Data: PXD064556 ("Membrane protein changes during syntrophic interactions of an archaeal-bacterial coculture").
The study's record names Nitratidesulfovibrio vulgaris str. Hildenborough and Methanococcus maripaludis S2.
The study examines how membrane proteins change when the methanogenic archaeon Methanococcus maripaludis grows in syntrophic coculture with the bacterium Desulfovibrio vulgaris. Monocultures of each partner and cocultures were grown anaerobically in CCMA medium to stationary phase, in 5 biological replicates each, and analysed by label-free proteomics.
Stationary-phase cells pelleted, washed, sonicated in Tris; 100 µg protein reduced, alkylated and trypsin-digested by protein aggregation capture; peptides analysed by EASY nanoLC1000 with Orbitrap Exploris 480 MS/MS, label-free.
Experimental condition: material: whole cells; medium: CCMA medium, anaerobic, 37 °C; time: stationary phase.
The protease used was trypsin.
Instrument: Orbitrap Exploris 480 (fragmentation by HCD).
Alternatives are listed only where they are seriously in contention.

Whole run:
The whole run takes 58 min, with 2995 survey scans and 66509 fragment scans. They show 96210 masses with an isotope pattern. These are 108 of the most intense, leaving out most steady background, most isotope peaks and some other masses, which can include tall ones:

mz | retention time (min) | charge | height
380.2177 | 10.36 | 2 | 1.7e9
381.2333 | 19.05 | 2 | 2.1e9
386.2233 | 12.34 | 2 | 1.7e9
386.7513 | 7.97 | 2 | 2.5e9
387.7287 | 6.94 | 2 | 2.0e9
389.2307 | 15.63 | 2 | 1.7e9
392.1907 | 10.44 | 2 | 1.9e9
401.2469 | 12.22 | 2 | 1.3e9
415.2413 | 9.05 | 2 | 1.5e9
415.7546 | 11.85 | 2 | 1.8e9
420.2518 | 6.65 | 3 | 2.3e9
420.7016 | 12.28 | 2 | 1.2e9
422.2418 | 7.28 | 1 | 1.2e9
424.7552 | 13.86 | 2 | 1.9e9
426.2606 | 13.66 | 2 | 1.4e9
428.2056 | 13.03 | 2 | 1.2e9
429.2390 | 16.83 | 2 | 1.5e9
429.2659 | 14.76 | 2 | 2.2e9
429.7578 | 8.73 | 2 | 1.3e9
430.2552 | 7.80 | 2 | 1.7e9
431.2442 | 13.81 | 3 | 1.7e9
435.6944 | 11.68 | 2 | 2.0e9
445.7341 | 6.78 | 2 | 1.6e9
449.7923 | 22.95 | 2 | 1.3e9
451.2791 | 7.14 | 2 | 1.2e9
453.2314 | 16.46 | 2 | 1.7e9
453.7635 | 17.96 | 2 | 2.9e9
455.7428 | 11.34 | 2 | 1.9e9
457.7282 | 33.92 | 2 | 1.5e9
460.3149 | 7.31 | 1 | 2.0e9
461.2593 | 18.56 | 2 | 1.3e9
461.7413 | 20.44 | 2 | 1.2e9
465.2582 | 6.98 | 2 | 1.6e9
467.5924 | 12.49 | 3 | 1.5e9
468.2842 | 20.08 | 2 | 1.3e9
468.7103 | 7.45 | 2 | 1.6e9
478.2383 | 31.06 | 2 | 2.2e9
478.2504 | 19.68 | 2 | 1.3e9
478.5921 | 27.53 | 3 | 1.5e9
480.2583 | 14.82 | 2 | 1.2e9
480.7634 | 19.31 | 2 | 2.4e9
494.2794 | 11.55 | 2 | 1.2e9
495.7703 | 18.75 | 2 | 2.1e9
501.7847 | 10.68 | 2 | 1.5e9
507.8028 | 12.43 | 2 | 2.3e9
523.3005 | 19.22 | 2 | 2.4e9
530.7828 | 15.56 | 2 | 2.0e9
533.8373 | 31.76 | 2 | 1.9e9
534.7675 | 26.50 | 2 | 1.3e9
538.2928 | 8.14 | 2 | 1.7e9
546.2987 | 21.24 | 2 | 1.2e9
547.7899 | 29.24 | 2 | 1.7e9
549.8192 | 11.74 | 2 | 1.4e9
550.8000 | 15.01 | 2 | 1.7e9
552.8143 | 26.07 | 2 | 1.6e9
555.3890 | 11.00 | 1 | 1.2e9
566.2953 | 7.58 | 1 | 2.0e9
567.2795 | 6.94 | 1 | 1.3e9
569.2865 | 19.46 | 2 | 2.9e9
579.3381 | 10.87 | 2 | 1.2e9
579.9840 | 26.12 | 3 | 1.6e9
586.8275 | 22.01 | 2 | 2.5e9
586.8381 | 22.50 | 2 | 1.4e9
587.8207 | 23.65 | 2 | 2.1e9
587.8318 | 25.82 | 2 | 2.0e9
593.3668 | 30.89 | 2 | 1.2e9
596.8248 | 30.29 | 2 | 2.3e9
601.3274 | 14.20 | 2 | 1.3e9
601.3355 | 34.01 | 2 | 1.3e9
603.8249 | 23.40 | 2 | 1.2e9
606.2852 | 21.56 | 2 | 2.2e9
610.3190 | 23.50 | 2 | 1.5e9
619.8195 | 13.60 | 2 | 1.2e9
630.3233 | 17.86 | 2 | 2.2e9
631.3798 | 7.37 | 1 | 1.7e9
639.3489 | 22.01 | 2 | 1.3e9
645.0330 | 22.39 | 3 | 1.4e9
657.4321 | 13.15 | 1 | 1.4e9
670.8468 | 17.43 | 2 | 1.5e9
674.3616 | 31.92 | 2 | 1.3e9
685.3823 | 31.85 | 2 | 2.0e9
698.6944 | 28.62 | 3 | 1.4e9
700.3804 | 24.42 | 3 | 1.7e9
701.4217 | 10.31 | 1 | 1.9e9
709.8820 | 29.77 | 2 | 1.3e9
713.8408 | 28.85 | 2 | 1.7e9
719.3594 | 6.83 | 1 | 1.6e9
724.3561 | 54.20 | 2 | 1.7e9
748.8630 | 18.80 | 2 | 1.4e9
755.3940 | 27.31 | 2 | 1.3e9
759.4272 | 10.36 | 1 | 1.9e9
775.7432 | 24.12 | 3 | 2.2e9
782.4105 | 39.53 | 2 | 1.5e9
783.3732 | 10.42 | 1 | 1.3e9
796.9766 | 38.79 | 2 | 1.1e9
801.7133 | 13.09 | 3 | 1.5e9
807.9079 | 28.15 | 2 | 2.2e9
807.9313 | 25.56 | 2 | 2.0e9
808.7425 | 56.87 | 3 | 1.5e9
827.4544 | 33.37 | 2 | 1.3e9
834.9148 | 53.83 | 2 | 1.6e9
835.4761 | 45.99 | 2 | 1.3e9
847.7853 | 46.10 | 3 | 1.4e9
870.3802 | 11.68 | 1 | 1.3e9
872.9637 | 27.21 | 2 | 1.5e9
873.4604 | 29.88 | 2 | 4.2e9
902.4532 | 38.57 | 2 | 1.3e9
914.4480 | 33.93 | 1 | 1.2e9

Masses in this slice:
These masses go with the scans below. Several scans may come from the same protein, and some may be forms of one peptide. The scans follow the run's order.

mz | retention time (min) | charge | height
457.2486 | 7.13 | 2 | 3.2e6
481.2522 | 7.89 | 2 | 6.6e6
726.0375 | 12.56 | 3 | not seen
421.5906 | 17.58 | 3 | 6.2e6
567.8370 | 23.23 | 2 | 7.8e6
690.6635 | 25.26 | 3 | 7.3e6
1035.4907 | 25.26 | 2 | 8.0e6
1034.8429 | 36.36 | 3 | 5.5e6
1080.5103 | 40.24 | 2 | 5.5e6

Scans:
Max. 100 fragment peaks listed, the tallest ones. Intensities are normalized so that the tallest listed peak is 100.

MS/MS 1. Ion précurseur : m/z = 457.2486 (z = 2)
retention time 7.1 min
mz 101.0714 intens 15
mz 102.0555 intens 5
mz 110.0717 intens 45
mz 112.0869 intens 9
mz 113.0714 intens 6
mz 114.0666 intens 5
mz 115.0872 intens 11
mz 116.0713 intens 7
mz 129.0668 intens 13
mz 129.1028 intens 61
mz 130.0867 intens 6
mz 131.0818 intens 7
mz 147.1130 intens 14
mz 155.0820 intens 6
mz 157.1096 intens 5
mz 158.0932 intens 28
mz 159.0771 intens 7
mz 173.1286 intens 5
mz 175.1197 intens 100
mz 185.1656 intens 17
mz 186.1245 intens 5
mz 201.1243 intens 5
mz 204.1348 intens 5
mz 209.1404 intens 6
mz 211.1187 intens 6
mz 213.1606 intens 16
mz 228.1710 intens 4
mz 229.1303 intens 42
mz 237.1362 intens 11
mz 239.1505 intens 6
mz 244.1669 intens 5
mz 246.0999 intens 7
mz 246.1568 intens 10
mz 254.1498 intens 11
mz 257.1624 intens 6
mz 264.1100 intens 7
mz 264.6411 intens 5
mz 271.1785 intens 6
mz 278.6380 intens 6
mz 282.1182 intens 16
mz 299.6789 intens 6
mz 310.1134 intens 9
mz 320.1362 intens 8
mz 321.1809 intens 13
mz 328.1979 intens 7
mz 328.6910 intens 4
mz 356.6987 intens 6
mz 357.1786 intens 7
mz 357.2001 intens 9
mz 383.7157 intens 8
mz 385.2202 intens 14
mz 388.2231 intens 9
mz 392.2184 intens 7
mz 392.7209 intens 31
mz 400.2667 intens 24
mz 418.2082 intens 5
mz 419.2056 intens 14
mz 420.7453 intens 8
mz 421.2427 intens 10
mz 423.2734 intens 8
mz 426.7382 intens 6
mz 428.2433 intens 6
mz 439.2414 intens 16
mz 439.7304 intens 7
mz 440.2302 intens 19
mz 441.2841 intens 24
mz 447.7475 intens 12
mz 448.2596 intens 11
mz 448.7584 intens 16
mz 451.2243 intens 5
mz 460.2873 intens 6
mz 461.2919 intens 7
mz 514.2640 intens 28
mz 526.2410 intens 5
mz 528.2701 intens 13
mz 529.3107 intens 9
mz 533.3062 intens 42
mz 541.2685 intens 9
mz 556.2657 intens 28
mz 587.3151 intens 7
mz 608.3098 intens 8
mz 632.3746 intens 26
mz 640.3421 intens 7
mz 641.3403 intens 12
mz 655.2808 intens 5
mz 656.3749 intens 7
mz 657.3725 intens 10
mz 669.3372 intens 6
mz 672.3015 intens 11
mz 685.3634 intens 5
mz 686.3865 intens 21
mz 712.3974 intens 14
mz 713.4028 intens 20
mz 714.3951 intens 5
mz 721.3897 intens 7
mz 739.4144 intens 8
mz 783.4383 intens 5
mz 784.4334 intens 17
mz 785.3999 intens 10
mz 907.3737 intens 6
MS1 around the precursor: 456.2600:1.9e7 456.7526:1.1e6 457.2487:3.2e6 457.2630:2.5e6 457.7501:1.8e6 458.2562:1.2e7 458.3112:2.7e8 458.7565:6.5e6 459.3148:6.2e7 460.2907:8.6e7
Match: GSHVSATVR
Estimated probability: 98%
What each peak is: 110.0717 H immonium, 112.0869 R-NH3 immonium, 157.1096 y1-H2O, 158.0932 y1-NH3, 175.1197 y1, 257.1624 y2-NH3, 264.1100 b3-H2O, 282.1182 b3, 385.2202 y7 2+, 533.3062 y5, 632.3746 y6

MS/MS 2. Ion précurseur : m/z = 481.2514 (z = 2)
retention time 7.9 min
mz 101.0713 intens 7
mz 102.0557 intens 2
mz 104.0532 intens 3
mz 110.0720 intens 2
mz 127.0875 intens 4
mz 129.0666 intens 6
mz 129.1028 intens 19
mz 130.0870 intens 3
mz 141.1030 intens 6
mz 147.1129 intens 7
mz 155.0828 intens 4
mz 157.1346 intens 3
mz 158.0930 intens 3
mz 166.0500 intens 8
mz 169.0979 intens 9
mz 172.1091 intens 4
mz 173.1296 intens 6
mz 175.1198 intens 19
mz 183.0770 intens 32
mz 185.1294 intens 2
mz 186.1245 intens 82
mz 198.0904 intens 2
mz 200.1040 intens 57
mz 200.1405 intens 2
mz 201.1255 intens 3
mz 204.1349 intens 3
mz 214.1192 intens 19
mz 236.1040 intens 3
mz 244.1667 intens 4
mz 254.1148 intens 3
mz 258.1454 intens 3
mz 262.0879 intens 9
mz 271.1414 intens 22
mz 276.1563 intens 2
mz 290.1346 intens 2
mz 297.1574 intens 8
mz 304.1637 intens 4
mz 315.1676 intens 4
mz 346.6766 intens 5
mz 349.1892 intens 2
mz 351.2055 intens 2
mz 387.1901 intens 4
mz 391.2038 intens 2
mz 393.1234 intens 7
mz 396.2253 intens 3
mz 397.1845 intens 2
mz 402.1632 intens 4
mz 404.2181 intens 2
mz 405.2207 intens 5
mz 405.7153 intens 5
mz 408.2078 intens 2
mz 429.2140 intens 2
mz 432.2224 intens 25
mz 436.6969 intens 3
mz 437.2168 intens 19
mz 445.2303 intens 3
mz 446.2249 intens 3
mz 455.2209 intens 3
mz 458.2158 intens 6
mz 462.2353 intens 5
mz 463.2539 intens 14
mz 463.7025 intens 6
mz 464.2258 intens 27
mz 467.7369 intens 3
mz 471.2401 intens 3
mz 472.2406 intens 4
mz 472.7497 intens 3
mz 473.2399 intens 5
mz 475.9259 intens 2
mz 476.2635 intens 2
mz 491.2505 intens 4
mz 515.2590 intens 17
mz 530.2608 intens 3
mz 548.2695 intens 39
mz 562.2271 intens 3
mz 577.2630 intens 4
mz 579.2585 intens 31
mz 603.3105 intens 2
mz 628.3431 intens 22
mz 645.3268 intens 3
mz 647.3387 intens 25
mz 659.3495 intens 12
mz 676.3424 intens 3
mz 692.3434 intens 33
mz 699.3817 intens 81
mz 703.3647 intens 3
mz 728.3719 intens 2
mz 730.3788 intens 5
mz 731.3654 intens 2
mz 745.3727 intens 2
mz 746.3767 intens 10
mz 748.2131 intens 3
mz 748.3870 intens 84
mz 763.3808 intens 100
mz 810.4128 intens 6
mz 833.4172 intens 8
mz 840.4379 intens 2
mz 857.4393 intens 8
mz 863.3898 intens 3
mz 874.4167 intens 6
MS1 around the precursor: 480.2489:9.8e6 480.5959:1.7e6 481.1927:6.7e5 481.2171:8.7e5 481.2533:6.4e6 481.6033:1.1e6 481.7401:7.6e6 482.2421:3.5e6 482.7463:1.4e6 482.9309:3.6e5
Match: NVTVGSQEK
Estimated probability: 99%
What each peak is: 101.0713 Q immonium, 102.0557 E immonium, 129.1028 y1-H2O, 130.0870 y1-NH3, 147.1129 y1, 186.1245 a2, 214.1192 b2, 258.1454 y2-H2O, 276.1563 y2, 297.1574 b3-H2O, 315.1676 b3, 387.1901 y3-NH3, 396.2253 b4-H2O, 402.1632 int(GSQE), 404.2181 y3, 473.2399 y4-H2O, 491.2505 y4, 530.2608 y5-H2O, 548.2695 y5, 647.3387 y6, 730.3788 y7-H2O, 731.3654 y7-NH3, 748.3870 y7

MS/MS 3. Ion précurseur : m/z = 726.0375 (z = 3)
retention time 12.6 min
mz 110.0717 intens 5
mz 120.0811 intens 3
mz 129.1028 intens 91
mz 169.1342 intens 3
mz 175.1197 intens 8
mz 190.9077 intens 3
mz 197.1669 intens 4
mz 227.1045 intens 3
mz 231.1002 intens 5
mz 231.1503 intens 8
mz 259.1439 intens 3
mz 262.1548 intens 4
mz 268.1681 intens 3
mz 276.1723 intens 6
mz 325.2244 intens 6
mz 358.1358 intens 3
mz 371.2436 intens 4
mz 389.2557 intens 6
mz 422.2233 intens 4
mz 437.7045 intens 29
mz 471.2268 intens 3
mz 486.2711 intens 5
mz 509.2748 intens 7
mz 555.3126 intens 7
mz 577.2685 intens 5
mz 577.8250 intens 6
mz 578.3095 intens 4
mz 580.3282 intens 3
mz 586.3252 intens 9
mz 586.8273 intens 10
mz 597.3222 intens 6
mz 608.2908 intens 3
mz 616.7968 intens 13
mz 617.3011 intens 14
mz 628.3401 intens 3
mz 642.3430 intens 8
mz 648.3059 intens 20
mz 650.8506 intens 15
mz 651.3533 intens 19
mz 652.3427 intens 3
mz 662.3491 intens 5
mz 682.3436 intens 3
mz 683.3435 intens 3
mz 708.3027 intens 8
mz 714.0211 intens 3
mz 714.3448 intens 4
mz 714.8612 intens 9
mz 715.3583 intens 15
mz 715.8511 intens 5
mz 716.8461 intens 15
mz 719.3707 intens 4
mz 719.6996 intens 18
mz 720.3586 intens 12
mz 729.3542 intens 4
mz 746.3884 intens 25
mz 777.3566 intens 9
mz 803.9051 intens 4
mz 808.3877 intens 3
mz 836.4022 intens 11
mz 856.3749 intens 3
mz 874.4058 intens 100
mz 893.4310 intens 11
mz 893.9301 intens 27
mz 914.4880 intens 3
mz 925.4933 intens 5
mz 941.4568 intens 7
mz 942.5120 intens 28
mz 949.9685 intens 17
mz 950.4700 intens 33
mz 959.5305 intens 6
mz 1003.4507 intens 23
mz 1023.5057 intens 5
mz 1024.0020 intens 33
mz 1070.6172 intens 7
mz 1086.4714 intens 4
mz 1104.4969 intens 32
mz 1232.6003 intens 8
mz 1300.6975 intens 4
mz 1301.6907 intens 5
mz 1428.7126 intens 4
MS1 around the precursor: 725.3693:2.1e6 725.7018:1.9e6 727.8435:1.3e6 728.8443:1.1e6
Match: KFLNGGEPVKTEPEANNSSR picked at isotope +2
Estimated probability: 99%
What each peak is: 120.0811 F immonium, 175.1197 y1, 227.1045 int(EP), 231.1002 int(TE), 259.1439 b2-NH3, 262.1548 y2, 276.1723 b2, 325.2244 int(PVK), 358.1358 int(NGGE), 371.2436 b3-H2O, 389.2557 b3, 422.2233 b8 2+, 437.7045 y8 2+, 486.2711 b4-NH3, 555.3126 int(PVKTE), 577.2685 y5, 577.8250 b11-NH3 2+, 586.3252 b11 2+, 586.8273 b11 2+ iso1, 608.2908 y11-NH3 2+, 616.7968 y11 2+, 617.3011 y11 2+ iso1, 642.3430 b12-NH3 2+, 648.3059 y6, 650.8506 b12 2+, 651.3533 b12 2+ iso1, 714.8612 y13 2+, 715.3583 y13 2+ iso1, 719.3707 prec-H2O 3+, 719.6996 prec-NH3 3+, 729.3542 b7-NH3, 746.3884 b7, 777.3566 y7, 836.4022 y16 2+, 874.4058 y8, 893.4310 y17 2+, 893.9301 y17 2+ iso1, 925.4933 b9-NH3, 941.4568 y18-NH3 2+, 942.5120 b9, 949.9685 y18 2+, 950.4700 y18 2+ iso1, 1003.4507 y9, 1023.5057 y19 2+, 1024.0020 y19 2+ iso1, 1070.6172 b10, 1086.4714 y10-H2O, 1104.4969 y10, 1232.6003 y11, 1300.6975 b12, 1301.6907 b12 iso1, 1428.7126 y13

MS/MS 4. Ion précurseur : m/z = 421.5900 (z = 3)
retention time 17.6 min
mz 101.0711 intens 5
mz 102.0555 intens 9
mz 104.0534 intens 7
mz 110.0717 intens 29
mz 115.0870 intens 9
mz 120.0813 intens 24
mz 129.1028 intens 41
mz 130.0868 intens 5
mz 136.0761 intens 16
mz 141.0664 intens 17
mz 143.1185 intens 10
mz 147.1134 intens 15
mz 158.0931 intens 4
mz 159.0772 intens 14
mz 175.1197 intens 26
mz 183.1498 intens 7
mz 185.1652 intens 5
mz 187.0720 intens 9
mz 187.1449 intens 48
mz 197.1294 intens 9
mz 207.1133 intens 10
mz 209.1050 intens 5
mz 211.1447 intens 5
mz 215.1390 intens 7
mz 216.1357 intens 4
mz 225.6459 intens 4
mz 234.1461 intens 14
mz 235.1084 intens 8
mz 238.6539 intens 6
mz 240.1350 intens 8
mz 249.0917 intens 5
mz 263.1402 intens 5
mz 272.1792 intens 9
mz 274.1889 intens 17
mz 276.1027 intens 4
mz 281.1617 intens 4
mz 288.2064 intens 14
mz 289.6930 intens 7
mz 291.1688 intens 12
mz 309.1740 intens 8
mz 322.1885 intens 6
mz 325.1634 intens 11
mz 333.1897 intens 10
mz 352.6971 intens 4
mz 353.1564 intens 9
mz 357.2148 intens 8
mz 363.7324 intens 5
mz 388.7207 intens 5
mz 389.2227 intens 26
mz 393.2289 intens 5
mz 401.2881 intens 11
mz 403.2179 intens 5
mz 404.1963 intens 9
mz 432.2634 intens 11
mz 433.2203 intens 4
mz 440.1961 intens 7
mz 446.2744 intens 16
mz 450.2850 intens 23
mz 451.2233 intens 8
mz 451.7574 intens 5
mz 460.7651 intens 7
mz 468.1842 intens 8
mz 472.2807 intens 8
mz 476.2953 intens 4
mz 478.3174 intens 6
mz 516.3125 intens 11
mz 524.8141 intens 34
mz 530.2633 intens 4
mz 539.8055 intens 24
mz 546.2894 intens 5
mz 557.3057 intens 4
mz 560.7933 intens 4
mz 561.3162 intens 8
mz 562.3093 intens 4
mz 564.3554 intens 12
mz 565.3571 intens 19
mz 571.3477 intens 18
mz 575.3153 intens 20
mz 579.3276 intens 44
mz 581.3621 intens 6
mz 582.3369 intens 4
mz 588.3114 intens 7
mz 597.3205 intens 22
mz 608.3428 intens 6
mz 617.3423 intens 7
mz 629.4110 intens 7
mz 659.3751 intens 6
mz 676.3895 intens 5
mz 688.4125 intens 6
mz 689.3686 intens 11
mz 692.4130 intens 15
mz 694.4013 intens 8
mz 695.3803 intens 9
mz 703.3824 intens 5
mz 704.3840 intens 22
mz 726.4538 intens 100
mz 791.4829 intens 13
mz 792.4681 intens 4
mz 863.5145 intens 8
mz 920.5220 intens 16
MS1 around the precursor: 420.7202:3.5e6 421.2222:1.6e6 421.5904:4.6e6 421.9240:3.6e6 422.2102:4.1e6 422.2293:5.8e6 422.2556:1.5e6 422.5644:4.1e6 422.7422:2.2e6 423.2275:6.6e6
Match: TIKEVIEFRK
Estimated probability: 99%
What each peak is: 102.0555 E immonium, 120.0813 F immonium, 129.1028 y1-H2O, 130.0868 y1-NH3, 147.1134 y1, 187.1449 a2, 197.1294 b2-H2O, 215.1390 b2, 225.6459 y3 2+, 281.1617 y4-H2O 2+, 357.2148 int(KEV), 433.2203 int(EFR), 450.2850 y3, 451.7574 y7-H2O 2+, 460.7651 y7 2+, 472.2807 b4, 524.8141 y8 2+, 561.3162 y4-H2O, 571.3477 b5, 579.3276 y4, 692.4130 y5, 791.4829 y6, 920.5220 y7

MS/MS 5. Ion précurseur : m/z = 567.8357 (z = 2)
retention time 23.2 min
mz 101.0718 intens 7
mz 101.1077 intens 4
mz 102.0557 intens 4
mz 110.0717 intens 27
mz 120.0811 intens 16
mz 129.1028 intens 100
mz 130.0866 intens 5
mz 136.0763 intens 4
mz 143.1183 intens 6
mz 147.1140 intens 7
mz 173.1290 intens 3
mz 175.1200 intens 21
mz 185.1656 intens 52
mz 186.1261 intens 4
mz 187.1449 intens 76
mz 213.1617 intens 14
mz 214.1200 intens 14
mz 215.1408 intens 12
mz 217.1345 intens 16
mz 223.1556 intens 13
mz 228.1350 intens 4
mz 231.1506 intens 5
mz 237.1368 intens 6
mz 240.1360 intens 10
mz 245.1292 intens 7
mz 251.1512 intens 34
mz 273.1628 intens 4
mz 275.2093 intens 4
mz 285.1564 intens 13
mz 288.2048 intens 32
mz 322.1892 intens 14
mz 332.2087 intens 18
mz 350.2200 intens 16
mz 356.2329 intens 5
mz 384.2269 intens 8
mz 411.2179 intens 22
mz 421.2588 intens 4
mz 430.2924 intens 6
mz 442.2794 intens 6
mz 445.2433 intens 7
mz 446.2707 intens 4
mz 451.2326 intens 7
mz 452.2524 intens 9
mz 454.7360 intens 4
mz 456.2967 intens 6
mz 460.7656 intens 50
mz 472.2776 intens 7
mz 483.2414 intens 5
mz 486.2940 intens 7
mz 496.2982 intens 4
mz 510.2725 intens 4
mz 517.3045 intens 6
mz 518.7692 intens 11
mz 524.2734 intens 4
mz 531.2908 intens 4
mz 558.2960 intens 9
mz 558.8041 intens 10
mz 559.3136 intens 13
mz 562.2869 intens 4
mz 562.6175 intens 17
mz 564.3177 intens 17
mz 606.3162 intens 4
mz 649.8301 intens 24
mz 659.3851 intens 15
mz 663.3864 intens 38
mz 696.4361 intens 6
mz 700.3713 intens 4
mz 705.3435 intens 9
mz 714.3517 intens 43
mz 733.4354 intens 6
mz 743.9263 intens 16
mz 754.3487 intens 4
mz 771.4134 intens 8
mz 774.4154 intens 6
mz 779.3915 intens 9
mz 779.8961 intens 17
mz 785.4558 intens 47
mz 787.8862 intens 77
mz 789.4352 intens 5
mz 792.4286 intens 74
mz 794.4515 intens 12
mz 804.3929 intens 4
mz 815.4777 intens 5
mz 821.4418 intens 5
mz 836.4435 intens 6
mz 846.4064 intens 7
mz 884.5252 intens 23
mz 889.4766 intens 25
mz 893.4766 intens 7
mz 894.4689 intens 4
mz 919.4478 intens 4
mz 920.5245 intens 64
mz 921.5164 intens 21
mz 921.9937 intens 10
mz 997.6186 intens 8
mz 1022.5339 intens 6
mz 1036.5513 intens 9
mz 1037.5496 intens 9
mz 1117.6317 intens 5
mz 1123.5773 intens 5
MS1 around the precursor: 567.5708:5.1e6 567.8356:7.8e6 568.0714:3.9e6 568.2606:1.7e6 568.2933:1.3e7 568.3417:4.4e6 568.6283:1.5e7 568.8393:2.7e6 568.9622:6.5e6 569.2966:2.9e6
Against scan 4, the neutral mass is about 128.09 Da lighter. The peaks in common include scan 4's b2 and b4. Shifted by that mass: scan 4's y3 to 322.1892 (y2 here), y4 to 451.2326 (y3 here), y5 to 564.3177 (y4 here), y6 to 663.3864 (y5 here), y7 to 792.4286 (y6 here).
Match: TIKEVIEFR
Estimated probability: 99%
What each peak is: 101.1077 K immonium, 102.0557 E immonium, 120.0811 F immonium, 175.1200 y1, 187.1449 a2, 215.1408 b2, 322.1892 y2, 451.2326 y3, 452.2524 y7-NH3 2+, 460.7656 y7 2+, 472.2776 b4, 517.3045 y8 2+, 559.3136 prec-NH3 2+, 564.3177 y4, 663.3864 y5, 774.4154 y6-H2O, 792.4286 y6, 920.5245 y7

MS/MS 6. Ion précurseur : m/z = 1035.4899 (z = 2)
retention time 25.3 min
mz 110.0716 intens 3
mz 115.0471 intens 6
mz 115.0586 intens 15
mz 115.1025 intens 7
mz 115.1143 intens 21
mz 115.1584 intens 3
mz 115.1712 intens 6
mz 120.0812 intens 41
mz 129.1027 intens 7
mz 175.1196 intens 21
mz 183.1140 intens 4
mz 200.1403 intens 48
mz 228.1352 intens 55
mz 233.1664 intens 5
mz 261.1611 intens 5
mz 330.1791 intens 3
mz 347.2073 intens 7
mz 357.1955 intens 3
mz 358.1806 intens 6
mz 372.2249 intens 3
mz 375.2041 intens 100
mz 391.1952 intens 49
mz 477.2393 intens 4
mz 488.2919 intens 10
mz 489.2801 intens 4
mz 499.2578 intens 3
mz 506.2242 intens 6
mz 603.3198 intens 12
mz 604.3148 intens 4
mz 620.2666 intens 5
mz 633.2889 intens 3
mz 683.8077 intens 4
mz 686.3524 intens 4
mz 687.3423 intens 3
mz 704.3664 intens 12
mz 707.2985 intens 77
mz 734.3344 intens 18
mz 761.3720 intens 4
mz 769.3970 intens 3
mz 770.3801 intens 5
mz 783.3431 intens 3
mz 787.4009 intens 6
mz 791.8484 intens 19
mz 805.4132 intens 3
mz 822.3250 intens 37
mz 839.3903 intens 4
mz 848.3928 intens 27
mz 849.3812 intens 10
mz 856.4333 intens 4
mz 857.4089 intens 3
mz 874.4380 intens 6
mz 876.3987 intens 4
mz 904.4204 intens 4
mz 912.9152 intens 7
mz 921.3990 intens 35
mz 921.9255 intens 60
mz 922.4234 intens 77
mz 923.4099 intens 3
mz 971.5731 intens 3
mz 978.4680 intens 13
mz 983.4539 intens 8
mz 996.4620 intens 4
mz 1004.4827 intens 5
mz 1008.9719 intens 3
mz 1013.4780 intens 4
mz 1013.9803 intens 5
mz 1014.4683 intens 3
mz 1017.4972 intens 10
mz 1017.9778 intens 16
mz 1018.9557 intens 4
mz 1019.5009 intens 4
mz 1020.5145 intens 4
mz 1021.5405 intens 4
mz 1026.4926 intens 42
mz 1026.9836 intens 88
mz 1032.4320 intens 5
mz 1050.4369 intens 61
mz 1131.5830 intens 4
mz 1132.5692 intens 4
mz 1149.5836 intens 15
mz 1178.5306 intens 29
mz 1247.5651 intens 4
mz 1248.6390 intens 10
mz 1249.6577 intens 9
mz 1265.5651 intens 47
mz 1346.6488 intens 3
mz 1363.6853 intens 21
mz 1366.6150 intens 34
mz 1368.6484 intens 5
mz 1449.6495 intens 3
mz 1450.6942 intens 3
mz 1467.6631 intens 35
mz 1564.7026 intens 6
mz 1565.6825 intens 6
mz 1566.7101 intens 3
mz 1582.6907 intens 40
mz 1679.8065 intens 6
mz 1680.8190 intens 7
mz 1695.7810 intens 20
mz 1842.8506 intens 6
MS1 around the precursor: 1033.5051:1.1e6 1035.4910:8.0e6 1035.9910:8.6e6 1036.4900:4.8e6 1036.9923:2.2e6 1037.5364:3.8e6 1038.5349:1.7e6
Match: NLFLDTTSKEVDSNDSER
Estimated probability: 99%
What each peak is: 120.0812 F immonium, 175.1196 y1, 200.1403 a2, 228.1352 b2, 233.1664 int(LF-CO), 261.1611 int(LF), 347.2073 a3, 357.1955 b3-H2O, 358.1806 b3-NH3, 375.2041 b3, 391.1952 y3, 477.2393 int(FLDT), 488.2919 b4, 506.2242 y4, 603.3198 b5, 620.2666 y5, 633.2889 y11 2+, 683.8077 y12 2+, 686.3524 b6-H2O, 687.3423 b6-NH3, 704.3664 b6, 707.2985 y6, 734.3344 y13 2+, 783.3431 y14-NH3 2+, 787.4009 b7-H2O, 791.8484 y14 2+, 805.4132 b7, 822.3250 y7, 839.3903 y15-H2O 2+, 848.3928 y15 2+, 874.4380 b8-H2O, 912.9152 y16-H2O 2+, 921.3990 y8, 921.9255 y16 2+, 922.4234 y16 2+ iso1, 978.4680 y17 2+, 1026.4926 prec-H2O 2+, 1026.9836 prec-NH3 2+, 1032.4320 y9-H2O, 1050.4369 y9, 1131.5830 b10-H2O, 1132.5692 b10-NH3, 1149.5836 b10, 1178.5306 y10, 1247.5651 y11-H2O, 1265.5651 y11, 1346.6488 b12-NH3, 1363.6853 b12, 1366.6150 y12, 1449.6495 y13-H2O, 1467.6631 y13, 1582.6907 y14, 1695.7810 y15, 1842.8506 y16

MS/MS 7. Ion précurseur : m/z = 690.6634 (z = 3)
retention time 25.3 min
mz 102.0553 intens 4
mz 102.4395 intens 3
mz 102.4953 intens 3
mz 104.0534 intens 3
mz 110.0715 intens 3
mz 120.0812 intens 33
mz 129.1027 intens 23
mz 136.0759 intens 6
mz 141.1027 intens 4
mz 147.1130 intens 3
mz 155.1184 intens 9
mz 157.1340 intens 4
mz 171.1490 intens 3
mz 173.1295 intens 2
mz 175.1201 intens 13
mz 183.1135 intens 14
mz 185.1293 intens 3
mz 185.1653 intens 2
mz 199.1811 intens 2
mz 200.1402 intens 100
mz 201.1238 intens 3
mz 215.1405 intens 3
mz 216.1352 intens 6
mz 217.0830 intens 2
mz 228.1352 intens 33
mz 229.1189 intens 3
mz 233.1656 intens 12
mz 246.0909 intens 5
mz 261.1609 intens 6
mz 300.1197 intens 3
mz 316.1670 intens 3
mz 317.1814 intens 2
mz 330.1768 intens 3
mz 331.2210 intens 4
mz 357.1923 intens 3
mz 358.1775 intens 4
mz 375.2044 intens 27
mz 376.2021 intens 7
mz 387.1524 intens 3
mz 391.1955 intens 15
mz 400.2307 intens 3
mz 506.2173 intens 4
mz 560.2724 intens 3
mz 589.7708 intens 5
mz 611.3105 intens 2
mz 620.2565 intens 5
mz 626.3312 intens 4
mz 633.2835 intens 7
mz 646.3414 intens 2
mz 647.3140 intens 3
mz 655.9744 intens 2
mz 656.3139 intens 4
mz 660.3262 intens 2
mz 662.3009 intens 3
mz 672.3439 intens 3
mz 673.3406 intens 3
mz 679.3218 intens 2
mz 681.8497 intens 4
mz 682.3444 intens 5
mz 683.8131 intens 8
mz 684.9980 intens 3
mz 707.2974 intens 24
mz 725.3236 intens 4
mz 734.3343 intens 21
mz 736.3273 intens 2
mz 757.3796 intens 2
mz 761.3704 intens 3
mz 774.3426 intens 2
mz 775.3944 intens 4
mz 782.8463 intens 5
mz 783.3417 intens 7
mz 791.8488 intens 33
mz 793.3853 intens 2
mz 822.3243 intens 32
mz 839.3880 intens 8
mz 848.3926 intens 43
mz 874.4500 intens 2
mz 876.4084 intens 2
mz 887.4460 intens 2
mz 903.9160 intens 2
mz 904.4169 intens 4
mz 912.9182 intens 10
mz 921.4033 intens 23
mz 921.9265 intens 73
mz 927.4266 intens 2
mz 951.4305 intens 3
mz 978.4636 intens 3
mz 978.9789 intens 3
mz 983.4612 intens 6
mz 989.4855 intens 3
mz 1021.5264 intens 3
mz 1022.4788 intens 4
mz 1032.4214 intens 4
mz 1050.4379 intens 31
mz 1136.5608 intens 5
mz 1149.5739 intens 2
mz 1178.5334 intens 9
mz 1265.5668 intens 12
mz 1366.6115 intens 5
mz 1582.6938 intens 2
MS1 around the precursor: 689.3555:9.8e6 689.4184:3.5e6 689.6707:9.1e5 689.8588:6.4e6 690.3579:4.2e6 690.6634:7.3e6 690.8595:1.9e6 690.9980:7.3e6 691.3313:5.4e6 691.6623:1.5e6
Same neutral mass as scan 6, in a different charge state and at about the same time. Recurring here: that scan's y12, y12 2+, y13 2+, y14, y14 2+, y15 2+, y16 2+ and y17 2+.
Match: NLFLDTTSKEVDSNDSER
Estimated probability: 99%
What each peak is: 102.0553 E immonium, 120.0812 F immonium, 175.1201 y1, 200.1402 a2, 201.1238 int(LD-CO), 216.1352 int(SK), 217.0830 int(DT), 228.1352 b2, 229.1189 int(LD), 233.1656 int(LF-CO), 261.1609 int(LF), 317.1814 int(TSK), 357.1923 b3-H2O, 358.1775 b3-NH3, 375.2044 b3, 391.1955 y3, 506.2173 y4, 589.7708 y10 2+, 633.2835 y11 2+, 673.3406 b12-H2O 2+, 682.3444 b12 2+, 683.8131 y12 2+, 707.2974 y6, 725.3236 y13-H2O 2+, 734.3343 y13 2+, 782.8463 y14-H2O 2+, 783.3417 y14-NH3 2+, 791.8488 y14 2+, 822.3243 y7, 839.3880 y15-H2O 2+, 848.3926 y15 2+, 912.9182 y16-H2O 2+, 921.4033 y8, 921.9265 y16 2+, 978.4636 y17 2+, 1032.4214 y9-H2O, 1050.4379 y9, 1149.5739 b10, 1178.5334 y10, 1265.5668 y11, 1366.6115 y12, 1582.6938 y14

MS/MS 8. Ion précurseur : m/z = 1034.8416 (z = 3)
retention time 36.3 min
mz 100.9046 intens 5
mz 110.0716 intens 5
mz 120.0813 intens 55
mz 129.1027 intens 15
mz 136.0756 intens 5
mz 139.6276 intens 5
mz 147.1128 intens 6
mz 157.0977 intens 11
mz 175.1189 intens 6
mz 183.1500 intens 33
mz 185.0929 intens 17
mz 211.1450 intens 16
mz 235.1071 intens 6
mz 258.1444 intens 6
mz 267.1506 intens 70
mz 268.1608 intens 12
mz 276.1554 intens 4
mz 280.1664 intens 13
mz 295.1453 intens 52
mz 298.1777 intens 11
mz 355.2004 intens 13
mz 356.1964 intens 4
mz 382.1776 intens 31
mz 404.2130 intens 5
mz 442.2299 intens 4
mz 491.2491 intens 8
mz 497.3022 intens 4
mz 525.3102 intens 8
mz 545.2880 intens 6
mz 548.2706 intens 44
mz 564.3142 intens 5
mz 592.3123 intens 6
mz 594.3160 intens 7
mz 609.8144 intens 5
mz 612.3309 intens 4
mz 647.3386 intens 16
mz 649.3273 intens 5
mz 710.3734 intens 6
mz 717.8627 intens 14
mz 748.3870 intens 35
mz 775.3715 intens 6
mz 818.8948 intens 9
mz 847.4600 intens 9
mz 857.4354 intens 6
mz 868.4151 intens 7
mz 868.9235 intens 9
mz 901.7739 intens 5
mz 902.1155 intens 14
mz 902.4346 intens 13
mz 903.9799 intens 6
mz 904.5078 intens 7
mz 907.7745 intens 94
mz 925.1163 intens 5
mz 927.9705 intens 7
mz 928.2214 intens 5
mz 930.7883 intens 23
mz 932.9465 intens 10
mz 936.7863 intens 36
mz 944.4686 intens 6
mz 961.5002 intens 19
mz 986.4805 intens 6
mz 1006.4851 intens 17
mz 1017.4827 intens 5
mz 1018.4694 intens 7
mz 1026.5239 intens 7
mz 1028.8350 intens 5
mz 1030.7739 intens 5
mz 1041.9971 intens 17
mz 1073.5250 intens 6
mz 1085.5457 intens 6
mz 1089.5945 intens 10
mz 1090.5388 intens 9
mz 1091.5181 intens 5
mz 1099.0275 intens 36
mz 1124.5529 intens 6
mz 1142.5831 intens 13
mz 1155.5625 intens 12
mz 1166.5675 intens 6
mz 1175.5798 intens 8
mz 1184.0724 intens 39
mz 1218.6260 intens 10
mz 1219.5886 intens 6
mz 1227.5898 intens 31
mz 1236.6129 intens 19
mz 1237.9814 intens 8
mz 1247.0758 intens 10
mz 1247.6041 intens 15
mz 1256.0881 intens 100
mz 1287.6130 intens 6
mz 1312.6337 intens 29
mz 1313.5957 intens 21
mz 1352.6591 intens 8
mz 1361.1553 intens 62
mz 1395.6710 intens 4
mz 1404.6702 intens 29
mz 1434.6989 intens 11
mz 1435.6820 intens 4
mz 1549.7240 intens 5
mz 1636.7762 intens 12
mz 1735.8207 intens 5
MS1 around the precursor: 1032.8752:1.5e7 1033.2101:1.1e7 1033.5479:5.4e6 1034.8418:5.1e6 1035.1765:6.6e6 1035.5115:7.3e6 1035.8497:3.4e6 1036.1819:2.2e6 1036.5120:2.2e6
Compared with scan 2, the neutral mass is about 2141.01 Da heavier. Recurring here: scan 2's y1, y2, y3, y4, y5, y6 and y7.
Match: FFSPLGSGINAFEVSDSEEKNVTVGSQEK
Estimated probability: 99%
What each peak is: 120.0813 F immonium, 129.1027 y1-H2O, 147.1128 y1, 157.0977 int(VG), 183.1500 int(PL-CO), 185.0929 int(SP), 211.1450 int(PL), 235.1071 int(FS), 258.1444 y2-H2O, 267.1506 a2, 276.1554 y2, 280.1664 int(SPL-H2O), 295.1453 b2, 298.1777 int(SPL), 355.2004 int(SPLG), 356.1964 int(GINA), 382.1776 b3, 404.2130 y3, 491.2491 y4, 545.2880 y10 2+, 548.2706 y5, 592.3123 b5, 609.8144 y11 2+, 647.3386 y6, 649.3273 b6, 717.8627 y13 2+, 748.3870 y7, 775.3715 y14 2+, 818.8948 y15 2+, 847.4600 y8, 868.4151 y16 2+, 868.9235 y16 2+ iso1, 907.7745 y26 3+, 932.9465 y17 2+, 936.7863 y27 3+, 944.4686 y9-NH3, 961.5002 y9, 1006.4851 y18 2+, 1028.8350 prec-H2O 3+, 1041.9971 y19 2+, 1073.5250 b11-H2O, 1089.5945 y10, 1099.0275 y20 2+, 1155.5625 y21 2+, 1184.0724 y22 2+, 1218.6260 y11, 1219.5886 b23-H2O 2+, 1227.5898 y23 2+, 1247.0758 y24-H2O 2+, 1247.6041 y24-NH3 2+, 1256.0881 y24 2+, 1312.6337 y25 2+, 1352.6591 y26-NH3 2+, 1361.1553 y26 2+, 1395.6710 y27-H2O 2+, 1404.6702 y27 2+, 1434.6989 y13, 1549.7240 y14, 1636.7762 y15, 1735.8207 y16

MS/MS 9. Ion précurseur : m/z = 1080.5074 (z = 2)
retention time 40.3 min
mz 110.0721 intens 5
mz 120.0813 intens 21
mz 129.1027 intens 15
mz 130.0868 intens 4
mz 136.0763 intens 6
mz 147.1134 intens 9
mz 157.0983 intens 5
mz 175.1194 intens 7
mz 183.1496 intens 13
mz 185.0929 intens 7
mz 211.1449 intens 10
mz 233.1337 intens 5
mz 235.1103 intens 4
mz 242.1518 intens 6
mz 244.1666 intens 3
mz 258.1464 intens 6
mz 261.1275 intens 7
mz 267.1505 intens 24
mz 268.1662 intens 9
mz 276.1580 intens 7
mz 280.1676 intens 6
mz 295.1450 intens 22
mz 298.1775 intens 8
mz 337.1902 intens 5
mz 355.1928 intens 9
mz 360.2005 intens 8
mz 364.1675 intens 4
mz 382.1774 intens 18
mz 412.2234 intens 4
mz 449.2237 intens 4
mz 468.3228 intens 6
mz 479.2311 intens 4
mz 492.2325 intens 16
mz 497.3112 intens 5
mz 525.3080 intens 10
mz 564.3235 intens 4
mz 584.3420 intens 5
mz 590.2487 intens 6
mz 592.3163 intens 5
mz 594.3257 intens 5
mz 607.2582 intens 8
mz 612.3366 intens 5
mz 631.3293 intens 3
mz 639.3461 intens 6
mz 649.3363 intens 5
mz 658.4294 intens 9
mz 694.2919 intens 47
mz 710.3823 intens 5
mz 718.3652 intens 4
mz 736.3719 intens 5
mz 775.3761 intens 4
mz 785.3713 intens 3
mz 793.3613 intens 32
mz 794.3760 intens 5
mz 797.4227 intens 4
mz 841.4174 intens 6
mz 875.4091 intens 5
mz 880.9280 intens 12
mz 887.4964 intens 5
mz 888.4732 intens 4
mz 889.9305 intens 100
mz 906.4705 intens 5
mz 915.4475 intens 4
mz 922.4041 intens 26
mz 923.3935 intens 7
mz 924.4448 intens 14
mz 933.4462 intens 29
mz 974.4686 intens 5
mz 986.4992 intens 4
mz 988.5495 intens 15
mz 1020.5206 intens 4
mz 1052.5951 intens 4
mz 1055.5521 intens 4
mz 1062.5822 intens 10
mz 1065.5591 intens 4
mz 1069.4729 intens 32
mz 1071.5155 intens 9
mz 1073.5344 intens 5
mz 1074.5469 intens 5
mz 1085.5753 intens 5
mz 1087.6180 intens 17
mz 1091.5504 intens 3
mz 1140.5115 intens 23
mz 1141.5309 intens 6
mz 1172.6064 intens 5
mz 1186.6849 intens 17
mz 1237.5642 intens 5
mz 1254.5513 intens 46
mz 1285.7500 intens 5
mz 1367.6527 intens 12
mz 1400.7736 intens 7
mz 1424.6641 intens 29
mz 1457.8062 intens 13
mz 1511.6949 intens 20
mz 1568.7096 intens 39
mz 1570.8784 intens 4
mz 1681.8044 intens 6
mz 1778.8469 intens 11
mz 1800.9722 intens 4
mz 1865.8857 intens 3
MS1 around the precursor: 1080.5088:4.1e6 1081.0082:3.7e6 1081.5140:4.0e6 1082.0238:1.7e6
Compared with scan 8, the neutral mass is about 942.50 Da lighter. Recurring here: that scan's b2, b3, b5, b6, y1 and y2.
Match: FFSPLGSGINAFEVSDSEEK
Estimated probability: 90%
What each peak is: 120.0813 F immonium, 129.1027 y1-H2O, 130.0868 y1-NH3, 147.1134 y1, 157.0983 int(SP-CO), 183.1496 int(PL-CO), 185.0929 int(SP), 211.1449 int(PL), 235.1103 int(FS), 258.1464 y2-H2O, 267.1505 a2, 268.1662 int(PLG), 276.1580 y2, 280.1676 int(SPL-H2O), 295.1450 b2, 298.1775 int(SPL), 364.1675 b3-H2O, 382.1774 b3, 412.2234 int(PLGSG), 479.2311 b4, 492.2325 y4, 525.3080 int(PLGSGI), 564.3235 a5, 592.3163 b5, 607.2582 y5, 631.3293 b6-H2O, 649.3363 b6, 694.2919 y6, 718.3652 b7-H2O, 736.3719 b7, 775.3761 b8-H2O, 793.3613 y7, 880.9280 y17-H2O 2+, 888.4732 b9-H2O, 889.9305 y17 2+, 906.4705 b9, 922.4041 y8, 924.4448 y18-H2O 2+, 933.4462 y18 2+, 1020.5206 b10, 1069.4729 y9, 1071.5155 prec-H2O 2+, 1091.5504 b11, 1140.5115 y10, 1254.5513 y11, 1424.6641 y13, 1511.6949 y14, 1568.7096 y15, 1681.8044 y16, 1778.8469 y17, 1865.8857 y18
Probable co-eluting peptide: M[Oxidation]LVDDLGDVVVTNDGVTILR, 2+, precursor 1080.57. Ions: 175.1194 y1, 261.1275 b2, 590.2487 b5, 658.4294 y6, 887.4964 y8, 988.5495 y9, 1087.6180 y10, 1186.6849 y11, 1285.7500 y12, 1400.7736 y13, 1457.8062 y14, 1570.8784 y15

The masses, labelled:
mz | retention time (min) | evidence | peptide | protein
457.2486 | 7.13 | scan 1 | GSHVSATVR | Uncharacterized protein (Q727Y7)
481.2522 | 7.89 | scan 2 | NVTVGSQEK | Uncharacterized protein (Q727Y7)
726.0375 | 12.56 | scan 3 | KFLNGGEPVKTEPEANNSSR picked at isotope +2 | Uncharacterized protein (Q727Y7)
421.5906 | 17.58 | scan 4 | TIKEVIEFRK | Uncharacterized protein (Q727Y7)
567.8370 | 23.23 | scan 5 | TIKEVIEFR | Uncharacterized protein (Q727Y7)
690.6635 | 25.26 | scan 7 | NLFLDTTSKEVDSNDSER | Uncharacterized protein (Q727Y7)
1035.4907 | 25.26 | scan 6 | NLFLDTTSKEVDSNDSER | Uncharacterized protein (Q727Y7)
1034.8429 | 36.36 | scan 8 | FFSPLGSGINAFEVSDSEEKNVTVGSQEK | Uncharacterized protein (Q727Y7)
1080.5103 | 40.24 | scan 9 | FFSPLGSGINAFEVSDSEEK | Uncharacterized protein (Q727Y7)

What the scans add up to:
- Scans 1, 2, 3, 4, 5, 6, 7, 8 and 9: 8 peptides of Uncharacterized protein (DVU_2717, Q727Y7, Nitratidesulfovibrio vulgaris). These scans cover residues 89-117, 148-194 and 244-252 of its 275 residues.